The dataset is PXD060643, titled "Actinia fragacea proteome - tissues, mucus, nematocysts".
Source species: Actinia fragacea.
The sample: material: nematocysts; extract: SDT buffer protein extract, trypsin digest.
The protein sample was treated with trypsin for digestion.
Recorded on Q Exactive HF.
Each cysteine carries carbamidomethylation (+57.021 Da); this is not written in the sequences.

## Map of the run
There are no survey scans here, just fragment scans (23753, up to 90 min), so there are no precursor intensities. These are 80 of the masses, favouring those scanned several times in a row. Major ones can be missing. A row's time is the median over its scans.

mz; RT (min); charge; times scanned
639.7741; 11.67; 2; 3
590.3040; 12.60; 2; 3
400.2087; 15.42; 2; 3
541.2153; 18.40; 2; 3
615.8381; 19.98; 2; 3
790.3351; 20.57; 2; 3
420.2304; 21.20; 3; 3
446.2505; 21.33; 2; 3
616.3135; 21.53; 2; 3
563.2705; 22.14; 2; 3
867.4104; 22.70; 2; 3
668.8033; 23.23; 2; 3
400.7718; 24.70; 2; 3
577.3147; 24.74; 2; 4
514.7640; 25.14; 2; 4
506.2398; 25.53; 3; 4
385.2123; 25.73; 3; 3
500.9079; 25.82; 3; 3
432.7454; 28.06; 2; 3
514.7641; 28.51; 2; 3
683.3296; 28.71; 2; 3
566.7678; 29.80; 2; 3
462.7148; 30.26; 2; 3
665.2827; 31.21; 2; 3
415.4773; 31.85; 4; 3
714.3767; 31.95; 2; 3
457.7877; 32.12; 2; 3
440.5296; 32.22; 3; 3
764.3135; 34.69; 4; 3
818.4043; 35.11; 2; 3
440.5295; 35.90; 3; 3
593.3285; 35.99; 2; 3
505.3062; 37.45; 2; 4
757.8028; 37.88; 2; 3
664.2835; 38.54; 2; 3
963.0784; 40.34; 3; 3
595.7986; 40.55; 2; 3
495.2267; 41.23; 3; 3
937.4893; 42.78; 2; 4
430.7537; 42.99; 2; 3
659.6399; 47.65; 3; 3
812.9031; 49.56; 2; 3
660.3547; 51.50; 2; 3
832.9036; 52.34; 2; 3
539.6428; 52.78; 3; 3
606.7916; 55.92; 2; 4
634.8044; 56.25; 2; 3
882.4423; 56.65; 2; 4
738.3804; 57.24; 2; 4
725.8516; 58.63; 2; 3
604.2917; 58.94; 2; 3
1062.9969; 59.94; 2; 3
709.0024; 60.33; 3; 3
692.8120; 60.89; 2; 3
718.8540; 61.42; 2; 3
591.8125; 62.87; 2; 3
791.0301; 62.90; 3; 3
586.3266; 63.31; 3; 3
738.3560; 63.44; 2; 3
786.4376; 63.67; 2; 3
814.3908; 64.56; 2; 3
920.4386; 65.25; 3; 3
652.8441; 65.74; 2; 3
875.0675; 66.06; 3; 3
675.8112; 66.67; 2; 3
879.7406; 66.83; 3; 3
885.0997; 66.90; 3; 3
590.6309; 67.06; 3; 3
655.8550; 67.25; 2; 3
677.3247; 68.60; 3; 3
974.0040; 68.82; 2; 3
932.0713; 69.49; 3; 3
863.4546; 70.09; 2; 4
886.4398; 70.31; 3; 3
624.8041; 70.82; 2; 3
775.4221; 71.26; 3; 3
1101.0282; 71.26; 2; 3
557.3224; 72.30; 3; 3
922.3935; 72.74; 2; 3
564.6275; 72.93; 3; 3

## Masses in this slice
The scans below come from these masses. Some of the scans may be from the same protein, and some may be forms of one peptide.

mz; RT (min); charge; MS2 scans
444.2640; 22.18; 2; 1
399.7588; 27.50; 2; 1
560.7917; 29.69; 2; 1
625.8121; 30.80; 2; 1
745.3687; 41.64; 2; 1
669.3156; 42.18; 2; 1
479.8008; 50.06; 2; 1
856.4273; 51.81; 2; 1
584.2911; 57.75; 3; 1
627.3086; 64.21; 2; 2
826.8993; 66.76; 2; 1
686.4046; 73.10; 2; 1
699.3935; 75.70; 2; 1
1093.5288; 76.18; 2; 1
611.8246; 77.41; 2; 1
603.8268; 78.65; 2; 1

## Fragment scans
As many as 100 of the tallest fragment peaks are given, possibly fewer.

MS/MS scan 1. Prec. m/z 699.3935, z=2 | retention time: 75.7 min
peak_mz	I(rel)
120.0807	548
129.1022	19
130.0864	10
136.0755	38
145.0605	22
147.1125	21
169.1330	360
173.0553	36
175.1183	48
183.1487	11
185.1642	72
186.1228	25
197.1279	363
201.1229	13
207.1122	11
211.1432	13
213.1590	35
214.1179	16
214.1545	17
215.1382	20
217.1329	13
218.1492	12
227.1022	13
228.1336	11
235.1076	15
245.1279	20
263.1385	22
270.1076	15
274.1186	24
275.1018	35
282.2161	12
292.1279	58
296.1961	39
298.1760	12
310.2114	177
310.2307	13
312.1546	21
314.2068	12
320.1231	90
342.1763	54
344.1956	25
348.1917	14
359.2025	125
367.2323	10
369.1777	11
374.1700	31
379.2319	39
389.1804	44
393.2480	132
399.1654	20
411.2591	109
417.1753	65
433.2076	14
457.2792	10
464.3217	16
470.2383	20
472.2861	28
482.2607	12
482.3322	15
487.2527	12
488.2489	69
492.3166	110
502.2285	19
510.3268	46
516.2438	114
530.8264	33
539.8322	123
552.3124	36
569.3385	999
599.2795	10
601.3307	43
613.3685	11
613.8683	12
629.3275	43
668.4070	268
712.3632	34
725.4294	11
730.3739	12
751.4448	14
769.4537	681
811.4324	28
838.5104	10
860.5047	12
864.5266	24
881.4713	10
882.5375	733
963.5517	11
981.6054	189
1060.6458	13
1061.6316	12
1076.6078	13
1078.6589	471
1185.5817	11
Fragment ions: y1 = 175.1183; y3 = 359.2025; y4 = 472.2861; y5 = 569.3385; y6 = 668.4070; y7 = 769.4537; y8 = 882.5375; y9 = 981.6054; y10 = 1078.6589; y10++ = 539.8322; y11++ = 613.3685; b2 = 173.0553; b3 = 320.1231; b4 = 417.1753; b5 = 516.2438; b6 = 629.3275; b7 = 730.3739; y3-NH3 = 342.1763; y5-NH3 = 552.3124; y7-H2O = 751.4448; y8-H2O = 864.5266; y10-H2O = 1060.6458; y10-NH3 = 1061.6316; y10-H2O++ = 530.8264; b4-H2O = 399.1654; b7-H2O = 712.3632; b8-H2O = 811.4324; a2 = 145.0605; a3 = 292.1279; a4 = 389.1804; a5 = 488.2489; a6 = 601.3307; int(PV-CO) = 169.1330; int(PL-CO) = 183.1487; int(VL-CO) = 185.1642; int(PV) = 197.1279; int(TV) = 201.1229; int(PL) = 211.1432; int(VL) = 213.1590; int(LT) = 215.1382; int(FP-CO) = 217.1329; int(FP) = 245.1279; int(VLT-H2O) = 296.1961; int(TVP) = 298.1760; int(PVL) = 310.2114; int(VLT) = 314.2068; int(FPV) = 344.1956; int(PVLT) = 411.2591; int(FPVL) = 457.2792; int(PVLTV) = 510.3268; imm. F = 120.0807; y11++ iso1 = 613.8683
First choice: N(deam)GFPVLTVPLPSR, 98%
Protein: Calcium uniporter protein (LOC116296759, A0A6P8I6M9, Actinia tenebrosa)

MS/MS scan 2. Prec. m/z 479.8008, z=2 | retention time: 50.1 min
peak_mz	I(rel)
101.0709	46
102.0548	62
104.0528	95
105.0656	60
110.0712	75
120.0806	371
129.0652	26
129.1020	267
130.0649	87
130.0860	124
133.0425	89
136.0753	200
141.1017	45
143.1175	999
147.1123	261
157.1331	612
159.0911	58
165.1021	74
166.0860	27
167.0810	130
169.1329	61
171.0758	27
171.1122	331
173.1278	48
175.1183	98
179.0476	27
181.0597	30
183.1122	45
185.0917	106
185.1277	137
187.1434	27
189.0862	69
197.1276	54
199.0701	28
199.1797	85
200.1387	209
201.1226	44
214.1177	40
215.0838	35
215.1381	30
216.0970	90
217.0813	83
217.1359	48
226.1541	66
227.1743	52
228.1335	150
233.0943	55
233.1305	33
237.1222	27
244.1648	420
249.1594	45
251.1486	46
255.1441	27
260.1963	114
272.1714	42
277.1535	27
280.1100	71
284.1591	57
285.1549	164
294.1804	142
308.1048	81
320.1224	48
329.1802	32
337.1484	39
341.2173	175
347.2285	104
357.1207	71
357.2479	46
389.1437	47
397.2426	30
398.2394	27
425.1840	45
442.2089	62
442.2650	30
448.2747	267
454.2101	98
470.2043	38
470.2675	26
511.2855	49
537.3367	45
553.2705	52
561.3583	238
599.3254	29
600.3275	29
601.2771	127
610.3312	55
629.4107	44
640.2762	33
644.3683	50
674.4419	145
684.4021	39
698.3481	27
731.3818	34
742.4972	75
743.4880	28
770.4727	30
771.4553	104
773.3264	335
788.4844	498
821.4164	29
Fragment ions: y1 = 147.1123; y2 = 260.1963; y3 = 347.2285; y4 = 448.2747; y5 = 561.3583; y6 = 674.4419; y7 = 788.4844; b2 = 171.1122; b3 = 285.1549; b4 = 398.2394; y1-H2O = 129.1020; y1-NH3 = 130.0860; y7-H2O = 770.4727; y7-NH3 = 771.4553; a2 = 143.1175; int(NLL) = 341.2173; int(NLLT) = 442.2650
First choice: AVNLLTSLK, 99%
Protein: Uncharacterized protein LOC116298287 (LOC116298287, A0A6P8I3U7, Actinia tenebrosa)

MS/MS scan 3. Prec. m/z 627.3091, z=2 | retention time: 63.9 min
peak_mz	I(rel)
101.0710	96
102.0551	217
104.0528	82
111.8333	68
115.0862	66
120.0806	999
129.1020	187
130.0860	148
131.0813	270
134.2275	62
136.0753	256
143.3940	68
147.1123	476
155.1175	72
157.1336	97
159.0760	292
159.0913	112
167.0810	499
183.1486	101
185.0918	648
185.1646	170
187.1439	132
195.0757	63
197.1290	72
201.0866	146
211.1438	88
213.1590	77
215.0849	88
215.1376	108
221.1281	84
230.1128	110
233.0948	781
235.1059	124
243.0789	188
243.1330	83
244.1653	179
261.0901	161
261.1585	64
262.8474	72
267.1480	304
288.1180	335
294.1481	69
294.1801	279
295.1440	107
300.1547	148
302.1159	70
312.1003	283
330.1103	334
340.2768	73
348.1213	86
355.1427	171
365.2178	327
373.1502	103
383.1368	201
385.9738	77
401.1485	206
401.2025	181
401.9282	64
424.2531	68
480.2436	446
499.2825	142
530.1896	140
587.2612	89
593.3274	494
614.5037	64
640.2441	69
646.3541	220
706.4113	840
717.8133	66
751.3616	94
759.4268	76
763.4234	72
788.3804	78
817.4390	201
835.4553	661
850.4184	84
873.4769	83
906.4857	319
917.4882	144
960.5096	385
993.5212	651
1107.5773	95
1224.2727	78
Fragment ions: y1 = 147.1123; y2 = 294.1801; y3 = 365.2178; y4 = 480.2436; y5 = 593.3274; y6 = 706.4113; y7 = 835.4553; y8 = 906.4857; y9 = 993.5212; b2 = 261.0901; b3 = 348.1213; y1-H2O = 129.1020; y1-NH3 = 130.0860; y7-H2O = 817.4390; b2-H2O = 243.0789; b3-H2O = 330.1103; b4-H2O = 401.1485; b5-H2O = 530.1896; a1 = 102.0551; a2 = 233.0948; int(SA-CO) = 131.0813; int(SA) = 159.0760; int(AE) = 201.0866; int(EL-CO) = 215.1376; int(EL) = 243.1330; int(SAE) = 288.1180; int(IDA) = 300.1547; int(SAEL) = 401.2025; imm. M = 104.0528; imm. F = 120.0806
First choice: EMSAELIDAFK, 99%
Protein: Uncharacterized protein LOC116307644 (LOC116307644, A0A6P8J2I9, Actinia tenebrosa)
Probably co-isolated: FFSNLFGPTPK [z=2] - y2 = 244.1653; b2 = 295.1440; y5 = 499.2825; y6 = 646.3541; y8 = 873.4769; y9 = 960.5096; y10 = 1107.5773

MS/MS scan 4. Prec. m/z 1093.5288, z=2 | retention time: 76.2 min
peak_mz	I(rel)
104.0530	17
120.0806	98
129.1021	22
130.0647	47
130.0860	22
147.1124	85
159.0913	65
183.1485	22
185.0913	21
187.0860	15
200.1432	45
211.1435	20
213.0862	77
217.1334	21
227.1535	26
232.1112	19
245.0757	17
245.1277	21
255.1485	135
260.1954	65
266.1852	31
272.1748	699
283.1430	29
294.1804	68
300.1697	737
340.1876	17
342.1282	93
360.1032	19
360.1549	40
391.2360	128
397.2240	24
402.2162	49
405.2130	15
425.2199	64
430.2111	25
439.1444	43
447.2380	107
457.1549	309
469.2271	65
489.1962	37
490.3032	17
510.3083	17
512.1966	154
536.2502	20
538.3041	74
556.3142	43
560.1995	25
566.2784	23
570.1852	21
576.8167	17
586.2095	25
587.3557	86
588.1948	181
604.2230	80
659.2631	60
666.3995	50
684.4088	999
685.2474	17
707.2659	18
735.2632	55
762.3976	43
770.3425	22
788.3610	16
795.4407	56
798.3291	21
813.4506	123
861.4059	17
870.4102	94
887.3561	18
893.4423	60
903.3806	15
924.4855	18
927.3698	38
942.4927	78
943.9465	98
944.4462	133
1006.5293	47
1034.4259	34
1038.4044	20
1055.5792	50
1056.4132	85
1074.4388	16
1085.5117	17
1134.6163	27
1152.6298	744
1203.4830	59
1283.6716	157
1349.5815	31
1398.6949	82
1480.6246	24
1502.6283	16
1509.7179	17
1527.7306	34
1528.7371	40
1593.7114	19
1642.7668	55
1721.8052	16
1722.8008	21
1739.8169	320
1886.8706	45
Fragment ions: y1 = 147.1124; y2 = 260.1954; y3 = 391.2360; y4 = 490.3032; y5 = 587.3557; y6 = 684.4088; y7 = 813.4506; y8 = 942.4927; y9 = 1055.5792; y10 = 1152.6298; y10++ = 576.8167; y11 = 1283.6716; y12 = 1398.6949; y13 = 1527.7306; y14 = 1642.7668; y15 = 1739.8169; y15++ = 870.4102; y16 = 1886.8706; y16++ = 943.9465; b2 = 300.1697; b3 = 447.2380; b6 = 788.3610; b7 = 903.3806; b8 = 1034.4259; y1-H2O = 129.1021; y1-NH3 = 130.0860; y7-H2O = 795.4407; y8-H2O = 924.4855; y10-H2O = 1134.6163; y13-H2O = 1509.7179; y15-H2O = 1721.8052; y15-NH3 = 1722.8008; y15-H2O++ = 861.4059; b6-H2O = 770.3425; a2 = 272.1748; int(PL-CO) = 183.1485; int(PD-CO) = 185.0913; int(PL) = 211.1435; int(PD) = 213.0862; int(FP-CO) = 217.1334; int(DE) = 245.0757; int(FP) = 245.1277; int(PPV) = 294.1804; int(PLE) = 340.1876; int(PDE) = 342.1282; int(DED) = 360.1032; int(FPD) = 360.1549; int(PPVM) = 425.2199; int(PDED) = 457.1549; int(PLEE) = 469.2271; int(FPDE) = 489.1962; int(PPVMI) = 538.3041; int(PLEEP) = 566.2784; int(PDEDM) = 588.1948; int(PDEDMP) = 685.2474; imm. M = 104.0530; imm. F = 120.0806; imm. W = 159.0913; y16++ iso1 = 944.4462; y13 iso1 = 1528.7371
First choice: WLFPDEDMPLEEPPVMIK, 99%
Protein: Reticulocalbin-2-like (LOC116288785, A0A6P8HFX3, Actinia tenebrosa)

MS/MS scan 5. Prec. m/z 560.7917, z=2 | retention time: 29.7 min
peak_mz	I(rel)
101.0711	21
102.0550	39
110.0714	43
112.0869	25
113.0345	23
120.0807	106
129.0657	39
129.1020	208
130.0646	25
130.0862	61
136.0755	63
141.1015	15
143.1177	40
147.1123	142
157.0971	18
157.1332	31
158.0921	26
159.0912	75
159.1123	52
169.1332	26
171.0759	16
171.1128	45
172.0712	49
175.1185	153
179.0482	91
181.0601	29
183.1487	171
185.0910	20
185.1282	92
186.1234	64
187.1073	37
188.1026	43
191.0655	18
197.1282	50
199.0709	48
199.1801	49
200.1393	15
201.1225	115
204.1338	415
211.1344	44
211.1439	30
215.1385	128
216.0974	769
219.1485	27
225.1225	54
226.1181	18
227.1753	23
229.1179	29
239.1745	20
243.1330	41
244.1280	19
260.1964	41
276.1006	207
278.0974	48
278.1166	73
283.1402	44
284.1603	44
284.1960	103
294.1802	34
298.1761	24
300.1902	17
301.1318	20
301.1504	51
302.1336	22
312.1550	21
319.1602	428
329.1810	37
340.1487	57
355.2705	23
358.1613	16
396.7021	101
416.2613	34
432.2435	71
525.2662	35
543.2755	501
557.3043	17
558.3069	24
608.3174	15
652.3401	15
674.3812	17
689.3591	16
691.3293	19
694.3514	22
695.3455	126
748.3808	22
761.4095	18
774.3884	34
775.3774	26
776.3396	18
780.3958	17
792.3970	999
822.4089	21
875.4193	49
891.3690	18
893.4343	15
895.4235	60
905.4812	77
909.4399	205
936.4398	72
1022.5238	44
Fragment ions: y1 = 175.1185; y5 = 608.3174; y6 = 695.3455; y7 = 792.3970; y7++ = 396.7021; y8 = 905.4812; b2 = 216.0974; b3 = 329.1810; y1-NH3 = 158.0921; y7-H2O = 774.3884; y7-NH3 = 775.3774; b2-NH3 = 199.0709; b3-NH3 = 312.1550; a2 = 188.1026; int(IPS) = 298.1761; imm. R-NH3 = 112.0869; imm. F = 120.0807
First choice: TNIPSNTAFR, 99%
Protein: Xanthine dehydrogenase/oxidase-like (LOC116292241, A0A6P8HRR6, Actinia tenebrosa)

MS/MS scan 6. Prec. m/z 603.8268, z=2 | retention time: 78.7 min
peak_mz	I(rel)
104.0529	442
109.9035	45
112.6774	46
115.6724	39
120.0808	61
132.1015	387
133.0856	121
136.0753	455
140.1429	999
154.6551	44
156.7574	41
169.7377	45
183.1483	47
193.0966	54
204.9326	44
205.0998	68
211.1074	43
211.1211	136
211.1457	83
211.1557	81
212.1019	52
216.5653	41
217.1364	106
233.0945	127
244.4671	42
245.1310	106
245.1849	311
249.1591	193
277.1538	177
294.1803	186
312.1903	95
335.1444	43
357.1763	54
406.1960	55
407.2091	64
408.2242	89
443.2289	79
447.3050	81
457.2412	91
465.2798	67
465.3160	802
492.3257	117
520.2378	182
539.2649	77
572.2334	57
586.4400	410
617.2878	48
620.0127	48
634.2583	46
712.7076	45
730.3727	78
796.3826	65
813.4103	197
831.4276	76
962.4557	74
Fragment ions: y1 = 132.1015; y2 = 245.1849; b2 = 277.1538; b3 = 406.1960; b4 = 520.2378; b5 = 617.2878; b6 = 730.3727; b7 = 831.4276; b8 = 962.4557; b7-H2O = 813.4103; a2 = 249.1591; int(PLT-H2O) = 294.1803; int(PLT) = 312.1903; int(LEN) = 357.1763; int(PLTM) = 443.2289; imm. M = 104.0529; imm. Y = 136.0753
First choice: YLENPLTMLL, 99%
Protein: Acetyltransferase component of pyruvate dehydrogenase complex (LOC116297632, A0A6P8I1U6, Actinia tenebrosa)

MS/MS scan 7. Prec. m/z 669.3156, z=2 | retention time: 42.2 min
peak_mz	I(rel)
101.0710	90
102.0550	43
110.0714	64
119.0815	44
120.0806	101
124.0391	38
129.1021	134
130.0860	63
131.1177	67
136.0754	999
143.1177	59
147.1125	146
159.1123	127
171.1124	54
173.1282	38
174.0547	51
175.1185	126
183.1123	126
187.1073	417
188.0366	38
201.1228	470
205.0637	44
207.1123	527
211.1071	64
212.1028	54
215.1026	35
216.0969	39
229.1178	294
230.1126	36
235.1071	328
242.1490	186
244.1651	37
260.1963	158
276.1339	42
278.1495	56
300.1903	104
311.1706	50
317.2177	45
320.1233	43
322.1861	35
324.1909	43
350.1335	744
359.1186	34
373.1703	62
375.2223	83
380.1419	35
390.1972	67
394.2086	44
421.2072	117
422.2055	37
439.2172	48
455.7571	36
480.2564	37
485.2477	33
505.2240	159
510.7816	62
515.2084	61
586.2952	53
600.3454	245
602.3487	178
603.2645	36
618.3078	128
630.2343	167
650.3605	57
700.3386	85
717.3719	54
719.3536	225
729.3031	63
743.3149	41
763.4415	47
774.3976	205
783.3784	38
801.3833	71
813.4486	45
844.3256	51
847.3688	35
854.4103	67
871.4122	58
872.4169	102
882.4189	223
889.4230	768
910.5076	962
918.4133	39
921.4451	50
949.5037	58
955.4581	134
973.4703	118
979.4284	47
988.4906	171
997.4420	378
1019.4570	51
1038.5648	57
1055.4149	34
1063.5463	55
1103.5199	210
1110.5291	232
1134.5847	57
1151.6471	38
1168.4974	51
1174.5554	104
Fragment ions: y1 = 147.1125; y2 = 260.1963; y3 = 375.2223; y6 = 602.3487; y7 = 717.3719; y8 = 774.3976; y9 = 889.4230; y10 = 988.4906; y11 = 1103.5199; y12 = 1174.5554; b2 = 235.1071; b3 = 350.1335; y1-H2O = 129.1021; y1-NH3 = 130.0860; y9-H2O = 871.4122; a2 = 207.1123; imm. Y = 136.0754
First choice: YADVN(deam)GDGGLDLK, 99%
Protein: Reticulocalbin-2-like (LOC116288785, A0A6P8HFX3, Actinia tenebrosa)

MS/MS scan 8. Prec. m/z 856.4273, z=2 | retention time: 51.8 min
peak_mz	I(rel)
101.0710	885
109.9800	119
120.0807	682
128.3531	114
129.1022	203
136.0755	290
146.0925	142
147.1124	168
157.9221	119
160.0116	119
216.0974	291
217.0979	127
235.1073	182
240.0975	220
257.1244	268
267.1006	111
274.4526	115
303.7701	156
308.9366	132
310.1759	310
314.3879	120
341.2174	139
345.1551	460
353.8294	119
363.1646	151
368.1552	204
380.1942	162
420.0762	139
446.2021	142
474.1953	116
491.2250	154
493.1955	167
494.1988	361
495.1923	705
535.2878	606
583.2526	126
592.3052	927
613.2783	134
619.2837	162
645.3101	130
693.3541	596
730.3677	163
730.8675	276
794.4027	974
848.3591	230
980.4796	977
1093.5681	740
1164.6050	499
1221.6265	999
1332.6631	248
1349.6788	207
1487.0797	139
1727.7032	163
Fragment ions: y1 = 147.1124; y2 = 310.1759; y5 = 535.2878; y6 = 592.3052; y7 = 693.3541; y8 = 794.4027; y9 = 980.4796; y10 = 1093.5681; y11 = 1164.6050; y12 = 1221.6265; y13 = 1349.6788; b2 = 235.1073; b3 = 363.1646; b4 = 491.2250; b6 = 619.2837; y1-H2O = 129.1022; y13-NH3 = 1332.6631; y14-H2O++ = 730.3677; y14-NH3++ = 730.8675; b2-H2O = 217.0979; b3-H2O = 345.1551; b4-NH3 = 474.1953; int(SQ) = 216.0974; int(QQ) = 257.1244; int(WTTG) = 446.2021; imm. Q = 101.0710; imm. F = 120.0807; imm. Y = 136.0755
First choice: FSQQGALWTTGPGAYK, 99%
Protein: Xanthine dehydrogenase/oxidase-like (LOC116292241, A0A6P8HRR6, Actinia tenebrosa)

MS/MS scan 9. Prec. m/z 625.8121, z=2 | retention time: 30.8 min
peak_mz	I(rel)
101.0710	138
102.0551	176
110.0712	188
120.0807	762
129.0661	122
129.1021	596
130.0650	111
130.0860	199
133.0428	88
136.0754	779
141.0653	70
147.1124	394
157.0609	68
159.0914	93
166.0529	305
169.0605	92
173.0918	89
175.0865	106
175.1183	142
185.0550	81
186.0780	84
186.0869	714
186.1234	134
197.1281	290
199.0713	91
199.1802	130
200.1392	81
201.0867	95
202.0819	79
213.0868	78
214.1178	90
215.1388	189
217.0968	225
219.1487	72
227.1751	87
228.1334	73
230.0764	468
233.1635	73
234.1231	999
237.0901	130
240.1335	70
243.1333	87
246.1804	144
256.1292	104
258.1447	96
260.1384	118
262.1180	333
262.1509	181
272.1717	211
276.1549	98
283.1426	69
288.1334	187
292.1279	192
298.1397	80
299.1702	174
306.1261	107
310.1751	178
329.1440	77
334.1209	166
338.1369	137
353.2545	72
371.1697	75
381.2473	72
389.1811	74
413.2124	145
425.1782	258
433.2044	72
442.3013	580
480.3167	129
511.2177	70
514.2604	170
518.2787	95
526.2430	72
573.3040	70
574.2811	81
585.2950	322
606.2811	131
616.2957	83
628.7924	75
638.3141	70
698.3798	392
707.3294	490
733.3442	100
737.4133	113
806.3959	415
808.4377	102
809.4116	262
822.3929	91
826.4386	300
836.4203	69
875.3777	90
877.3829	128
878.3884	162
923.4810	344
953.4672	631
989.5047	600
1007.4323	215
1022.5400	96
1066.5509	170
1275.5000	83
Fragment ions: y1 = 147.1124; y2 = 276.1549; y3 = 413.2124; y4 = 514.2604; y5 = 585.2950; y6 = 698.3798; y7 = 826.4386; y8 = 989.5047; b2 = 262.1180; b3 = 425.1782; y1-H2O = 129.1021; y1-NH3 = 130.0860; y2-H2O = 258.1447; y7-NH3 = 809.4116; a2 = 234.1231; imm. Q = 101.0710; imm. E = 102.0551; imm. H = 110.0712; imm. F = 120.0807; imm. Y = 136.0754
First choice: NFYQLATHEK, 99%
Protein: Peptidyl-prolyl cis-trans isomerase (LOC116286992, A0A6P8HAF1, Actinia tenebrosa)

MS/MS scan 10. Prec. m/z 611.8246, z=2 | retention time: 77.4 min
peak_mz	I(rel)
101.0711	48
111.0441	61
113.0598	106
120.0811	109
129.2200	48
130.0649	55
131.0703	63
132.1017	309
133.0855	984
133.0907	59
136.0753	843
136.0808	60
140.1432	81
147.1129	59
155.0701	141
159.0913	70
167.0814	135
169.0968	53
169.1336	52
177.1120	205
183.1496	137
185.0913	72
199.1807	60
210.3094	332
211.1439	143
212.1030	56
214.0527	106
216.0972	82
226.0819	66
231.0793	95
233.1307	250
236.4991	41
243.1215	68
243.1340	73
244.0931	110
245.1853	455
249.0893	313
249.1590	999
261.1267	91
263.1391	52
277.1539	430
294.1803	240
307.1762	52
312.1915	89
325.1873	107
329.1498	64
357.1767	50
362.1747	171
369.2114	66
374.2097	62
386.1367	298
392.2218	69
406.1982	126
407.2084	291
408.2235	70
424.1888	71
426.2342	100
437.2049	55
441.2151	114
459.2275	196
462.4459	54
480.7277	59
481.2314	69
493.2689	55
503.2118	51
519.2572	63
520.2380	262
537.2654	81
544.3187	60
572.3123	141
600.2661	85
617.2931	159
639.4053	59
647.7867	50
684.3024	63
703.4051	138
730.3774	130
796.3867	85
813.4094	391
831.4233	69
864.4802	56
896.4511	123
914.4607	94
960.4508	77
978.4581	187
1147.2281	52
Compared with scan 6, this peptide measures about 16.00 Da heavier. Recurring here: scan 6's b2, b3, b4, b5, b6, b7, y1 and y2. Moved by the same mass: scan 6's b8 to 978.4581.
Fragment ions: y1 = 132.1017; y2 = 245.1853; y3 = 392.2218; y4 = 493.2689; y6 = 703.4051; b2 = 277.1539; b3 = 406.1982; b4 = 520.2380; b5 = 617.2931; b6 = 730.3774; b7 = 831.4233; b8 = 978.4581; y3-H2O = 374.2097; y6-CH4SO = 639.4053; b4-NH3 = 503.2118; b5-NH3 = 600.2661; b7-H2O = 813.4094; b8-CH4SO = 914.4607; b8-H2O = 960.4508; a2 = 249.1590; int(PLT-H2O) = 294.1803; int(PLT) = 312.1915; int(NPL) = 325.1873; int(LEN) = 357.1767; int(LTM(ox)) = 362.1747; int(NPLT) = 426.2342; int(PLTM(ox)) = 459.2275; int(PLTM(ox)L) = 572.3123; imm. Y = 136.0753
First choice: YLENPLTM(ox)LL, 99%
Protein: Acetyltransferase component of pyruvate dehydrogenase complex (LOC116297632, A0A6P8I1U6, Actinia tenebrosa)

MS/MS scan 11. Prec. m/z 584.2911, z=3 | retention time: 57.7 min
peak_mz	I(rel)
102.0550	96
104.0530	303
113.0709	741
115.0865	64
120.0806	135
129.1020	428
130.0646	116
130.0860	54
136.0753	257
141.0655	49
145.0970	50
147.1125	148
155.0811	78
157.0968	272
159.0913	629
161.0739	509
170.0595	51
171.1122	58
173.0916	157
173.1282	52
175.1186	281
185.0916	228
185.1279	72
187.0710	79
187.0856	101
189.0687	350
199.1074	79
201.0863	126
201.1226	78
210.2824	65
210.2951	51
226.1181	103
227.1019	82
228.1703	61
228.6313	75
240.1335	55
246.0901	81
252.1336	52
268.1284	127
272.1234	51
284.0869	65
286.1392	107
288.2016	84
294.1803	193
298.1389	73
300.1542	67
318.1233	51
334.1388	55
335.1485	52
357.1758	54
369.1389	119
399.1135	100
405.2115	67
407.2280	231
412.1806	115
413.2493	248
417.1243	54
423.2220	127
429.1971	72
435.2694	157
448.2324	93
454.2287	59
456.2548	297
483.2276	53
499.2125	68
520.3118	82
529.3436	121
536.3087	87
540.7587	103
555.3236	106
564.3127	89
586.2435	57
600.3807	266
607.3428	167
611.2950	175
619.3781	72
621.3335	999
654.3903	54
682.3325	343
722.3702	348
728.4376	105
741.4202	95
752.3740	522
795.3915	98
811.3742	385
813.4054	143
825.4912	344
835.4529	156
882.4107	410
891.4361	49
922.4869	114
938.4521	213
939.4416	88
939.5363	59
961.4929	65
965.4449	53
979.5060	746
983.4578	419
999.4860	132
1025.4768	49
Fragment ions: y1 = 175.1186; y2 = 288.2016; y3 = 435.2694; y4 = 564.3127; y5 = 621.3335; y6 = 752.3740; y7 = 938.4521; y8 = 1025.4768; b2 = 228.1703; b8 = 813.4054; b9 = 999.4860; b8-H2O = 795.3915; int(PEA) = 298.1389; int(GEF) = 334.1388; int(PEAN) = 412.1806; int(PEANS) = 499.2125; int(PEANSS) = 586.2435; imm. E = 102.0550; imm. M = 104.0530; imm. F = 120.0806; imm. W = 159.0913
First choice: KVPEANSSWMGEFIR, 99%
Protein: Acetyltransferase component of pyruvate dehydrogenase complex (LOC116297632, A0A6P8I1U6, Actinia tenebrosa)

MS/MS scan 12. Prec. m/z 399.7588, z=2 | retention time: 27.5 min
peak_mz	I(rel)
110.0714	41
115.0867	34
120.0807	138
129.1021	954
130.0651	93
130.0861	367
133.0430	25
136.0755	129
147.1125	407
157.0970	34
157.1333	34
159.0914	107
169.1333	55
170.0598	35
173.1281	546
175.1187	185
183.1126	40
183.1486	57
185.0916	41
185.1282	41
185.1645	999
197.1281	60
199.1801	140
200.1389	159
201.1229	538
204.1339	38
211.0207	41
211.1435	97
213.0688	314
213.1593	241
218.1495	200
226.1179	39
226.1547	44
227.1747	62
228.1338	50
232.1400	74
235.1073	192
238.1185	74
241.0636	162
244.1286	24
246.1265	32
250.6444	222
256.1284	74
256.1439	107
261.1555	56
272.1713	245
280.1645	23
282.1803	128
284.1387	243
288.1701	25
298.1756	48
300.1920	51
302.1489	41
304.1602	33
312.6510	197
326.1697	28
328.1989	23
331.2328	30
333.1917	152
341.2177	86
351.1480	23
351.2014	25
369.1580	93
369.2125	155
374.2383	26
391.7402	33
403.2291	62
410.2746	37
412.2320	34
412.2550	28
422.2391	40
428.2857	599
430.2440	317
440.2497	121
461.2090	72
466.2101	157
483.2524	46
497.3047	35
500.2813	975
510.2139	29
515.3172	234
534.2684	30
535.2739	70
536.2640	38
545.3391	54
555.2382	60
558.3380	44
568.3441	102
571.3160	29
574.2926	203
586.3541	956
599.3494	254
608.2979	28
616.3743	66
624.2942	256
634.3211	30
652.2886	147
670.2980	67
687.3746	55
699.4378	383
Fragment ions: y1 = 147.1125; y2 = 218.1495; y3 = 331.2328; y4 = 428.2857; y5 = 515.3172; y6 = 586.3541; y7 = 699.4378; b2 = 213.1593; y1-H2O = 129.1021; y1-NH3 = 130.0861; y2-H2O = 200.1389; y2-NH3 = 201.1229; y4-H2O = 410.2746; y5-H2O = 497.3047; y6-H2O = 568.3441; y7-H2O++ = 341.2177; a2 = 185.1645; int(ASP-H2O) = 238.1185; int(ASP) = 256.1284; int(SPL-H2O) = 280.1645; int(PLA) = 282.1803; int(SPL) = 298.1756; int(LASP) = 369.2125
First choice: VLASPLAK, 99%
Protein: Acetyltransferase component of pyruvate dehydrogenase complex (LOC116297632, A0A6P8I1U6, Actinia tenebrosa)

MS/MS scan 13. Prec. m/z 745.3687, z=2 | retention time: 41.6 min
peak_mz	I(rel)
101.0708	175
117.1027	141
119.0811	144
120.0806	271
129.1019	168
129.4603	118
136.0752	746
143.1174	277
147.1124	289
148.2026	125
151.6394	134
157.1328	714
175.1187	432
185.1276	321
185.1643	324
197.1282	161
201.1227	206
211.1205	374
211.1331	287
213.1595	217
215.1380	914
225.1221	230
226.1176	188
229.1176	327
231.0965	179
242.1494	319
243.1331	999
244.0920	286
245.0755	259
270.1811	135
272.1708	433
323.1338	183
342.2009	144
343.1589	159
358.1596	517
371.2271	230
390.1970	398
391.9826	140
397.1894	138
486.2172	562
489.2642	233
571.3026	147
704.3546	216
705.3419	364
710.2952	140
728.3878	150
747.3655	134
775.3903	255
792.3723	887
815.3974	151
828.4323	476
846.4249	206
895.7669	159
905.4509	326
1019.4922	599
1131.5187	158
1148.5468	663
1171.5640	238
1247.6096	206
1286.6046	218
Fragment ions: -
First choice: unassigned

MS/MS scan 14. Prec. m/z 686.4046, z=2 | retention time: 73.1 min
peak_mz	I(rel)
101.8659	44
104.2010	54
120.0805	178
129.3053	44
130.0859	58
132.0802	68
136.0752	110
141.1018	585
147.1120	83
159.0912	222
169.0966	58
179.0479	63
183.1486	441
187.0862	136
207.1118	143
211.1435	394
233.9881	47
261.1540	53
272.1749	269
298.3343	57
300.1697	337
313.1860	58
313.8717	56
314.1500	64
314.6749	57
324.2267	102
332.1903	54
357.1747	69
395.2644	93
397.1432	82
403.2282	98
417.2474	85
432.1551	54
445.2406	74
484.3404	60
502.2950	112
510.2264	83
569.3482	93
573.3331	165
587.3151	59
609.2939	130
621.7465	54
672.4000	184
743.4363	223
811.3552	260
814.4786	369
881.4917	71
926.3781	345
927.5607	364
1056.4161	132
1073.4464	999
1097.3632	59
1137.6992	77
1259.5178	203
Fragment ions: y1 = 147.1120; y2 = 261.1540; y3 = 332.1903; y4 = 403.2282; y5 = 502.2950; y6 = 573.3331; y7 = 672.4000; y8 = 743.4363; y9 = 814.4786; y10 = 927.5607; y12 = 1137.6992; y12++ = 569.3482; b4 = 445.2406; y1-NH3 = 130.0859; b3-H2O = 314.1500; a2 = 207.1118; a4 = 417.2474; int(AAVA) = 313.1860; int(PLL) = 324.2267; int(PLLA) = 395.2644; imm. F = 120.0805
First choice: FSPLLAAVAVAANK, 99%
Protein: Xanthine dehydrogenase/oxidase-like (LOC116292241, A0A6P8HRR6, Actinia tenebrosa)

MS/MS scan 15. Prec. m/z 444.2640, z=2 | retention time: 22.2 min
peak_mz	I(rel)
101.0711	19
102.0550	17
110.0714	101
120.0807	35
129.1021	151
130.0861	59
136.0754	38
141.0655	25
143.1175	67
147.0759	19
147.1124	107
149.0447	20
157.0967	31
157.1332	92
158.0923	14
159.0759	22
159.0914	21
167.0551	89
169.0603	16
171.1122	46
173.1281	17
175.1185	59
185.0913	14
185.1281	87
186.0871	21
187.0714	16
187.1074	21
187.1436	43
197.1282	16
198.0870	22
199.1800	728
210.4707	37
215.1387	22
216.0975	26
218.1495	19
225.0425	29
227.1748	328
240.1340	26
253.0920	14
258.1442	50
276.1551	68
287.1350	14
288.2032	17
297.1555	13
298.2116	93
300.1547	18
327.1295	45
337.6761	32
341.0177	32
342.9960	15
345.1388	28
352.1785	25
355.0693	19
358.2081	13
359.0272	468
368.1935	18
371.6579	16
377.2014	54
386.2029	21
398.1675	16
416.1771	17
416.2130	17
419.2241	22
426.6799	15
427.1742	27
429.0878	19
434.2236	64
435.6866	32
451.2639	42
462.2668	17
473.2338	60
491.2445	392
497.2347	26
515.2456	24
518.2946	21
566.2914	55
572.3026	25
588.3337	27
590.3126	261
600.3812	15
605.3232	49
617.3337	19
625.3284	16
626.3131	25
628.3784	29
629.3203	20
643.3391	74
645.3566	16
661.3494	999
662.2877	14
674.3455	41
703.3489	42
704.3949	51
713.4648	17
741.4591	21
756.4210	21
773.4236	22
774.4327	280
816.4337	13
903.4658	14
Fragment ions: y1 = 147.1124; y2 = 276.1551; y3 = 377.2014; y4 = 434.2236; y5 = 491.2445; y6 = 590.3126; y7 = 661.3494; y8 = 774.4327; b2 = 227.1748; b3 = 298.2116; y1-H2O = 129.1021; y1-NH3 = 130.0861; y2-H2O = 258.1442; y4-H2O = 416.2130; y5-H2O = 473.2338; y6-H2O = 572.3026; y7-H2O = 643.3391; y8-H2O = 756.4210; a2 = 199.1800; int(GT-H2O) = 141.0655; int(AV-CO) = 143.1175; int(VG) = 157.0967; int(LA-CO) = 157.1332; int(GT) = 159.0759; int(AV) = 171.1122; int(LA) = 185.1281; int(GGT-H2O) = 198.0870; int(GGT) = 216.0975; int(GGTE) = 345.1388; imm. E = 102.0550
First choice: ILAVGGTEK, 99%
Protein: Acetyltransferase component of pyruvate dehydrogenase complex (LOC116297632, A0A6P8I1U6, Actinia tenebrosa)

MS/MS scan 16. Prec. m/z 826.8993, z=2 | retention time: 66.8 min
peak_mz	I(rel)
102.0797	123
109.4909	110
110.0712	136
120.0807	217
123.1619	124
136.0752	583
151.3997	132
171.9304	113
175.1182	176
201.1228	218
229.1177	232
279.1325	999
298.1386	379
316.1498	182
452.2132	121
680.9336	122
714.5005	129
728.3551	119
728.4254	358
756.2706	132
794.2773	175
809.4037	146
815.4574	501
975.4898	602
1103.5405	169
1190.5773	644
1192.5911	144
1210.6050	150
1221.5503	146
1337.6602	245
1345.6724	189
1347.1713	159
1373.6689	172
Fragment ions: y1 = 175.1182; y6 = 728.4254; y7 = 815.4574; y8 = 975.4898; y9 = 1103.5405; y10 = 1190.5773; y11 = 1337.6602; b2 = 229.1177; b3 = 316.1498; b3-H2O = 298.1386; a2 = 201.1228; imm. F = 120.0807
First choice: DLSFSQCSPLELTR, 99%
Protein: Uncharacterized protein LOC116298679 (LOC116298679, A0A6P8I6W4, Actinia tenebrosa)

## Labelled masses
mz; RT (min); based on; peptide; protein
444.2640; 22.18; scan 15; ILAVGGTEK; Acetyltransferase component of pyruvate dehydrogenase complex (A0A6P8I1U6)
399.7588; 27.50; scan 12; VLASPLAK; Acetyltransferase component of pyruvate dehydrogenase complex (A0A6P8I1U6)
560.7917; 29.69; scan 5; TNIPSNTAFR; Xanthine dehydrogenase/oxidase-like (A0A6P8HRR6)
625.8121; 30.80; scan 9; NFYQLATHEK; Peptidyl-prolyl cis-trans isomerase (A0A6P8HAF1)
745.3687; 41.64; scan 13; not assigned; -
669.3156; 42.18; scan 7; YADVN(deam)GDGGLDLK; Reticulocalbin-2-like (A0A6P8HFX3)
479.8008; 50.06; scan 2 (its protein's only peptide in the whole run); AVNLLTSLK; Uncharacterized protein LOC116298287 (A0A6P8I3U7) (rests on one peptide)
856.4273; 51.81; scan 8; FSQQGALWTTGPGAYK; Xanthine dehydrogenase/oxidase-like (A0A6P8HRR6)
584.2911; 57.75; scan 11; KVPEANSSWMGEFIR; Acetyltransferase component of pyruvate dehydrogenase complex (A0A6P8I1U6)
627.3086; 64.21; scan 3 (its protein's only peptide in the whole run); EMSAELIDAFK; Uncharacterized protein LOC116307644 (A0A6P8J2I9) (rests on one peptide)
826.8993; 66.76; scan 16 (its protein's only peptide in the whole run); DLSFSQCSPLELTR; Uncharacterized protein LOC116298679 (A0A6P8I6W4) (rests on one peptide)
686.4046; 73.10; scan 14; FSPLLAAVAVAANK; Xanthine dehydrogenase/oxidase-like (A0A6P8HRR6)
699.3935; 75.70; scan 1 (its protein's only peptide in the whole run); N(deam)GFPVLTVPLPSR; Calcium uniporter protein (A0A6P8I6M9) (rests on one peptide)
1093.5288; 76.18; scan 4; WLFPDEDMPLEEPPVMIK; Reticulocalbin-2-like (A0A6P8HFX3)
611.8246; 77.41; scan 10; YLENPLTM(ox)LL; Acetyltransferase component of pyruvate dehydrogenase complex (A0A6P8I1U6)
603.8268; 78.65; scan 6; YLENPLTMLL; Acetyltransferase component of pyruvate dehydrogenase complex (A0A6P8I1U6)

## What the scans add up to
- Scans 4 and 7: 2 peptides of Reticulocalbin-2-like (LOC116288785, A0A6P8HFX3, Actinia tenebrosa). These scans cover residues 227-239 and 317-334 of its 370 residues.
- Scans 5, 8 and 14: 3 peptides of Xanthine dehydrogenase/oxidase-like (LOC116292241, A0A6P8HRR6, Actinia tenebrosa). These scans cover residues 762-775, 860-869 and 1170-1185 of its 1285 residues.
- Scans 6, 10, 11, 12 and 15: 4 peptides of Acetyltransferase component of pyruvate dehydrogenase complex (LOC116297632, A0A6P8I1U6, Actinia tenebrosa). These scans cover residues 212-219, 340-354, 437-445 and 489-498 of its 498 residues.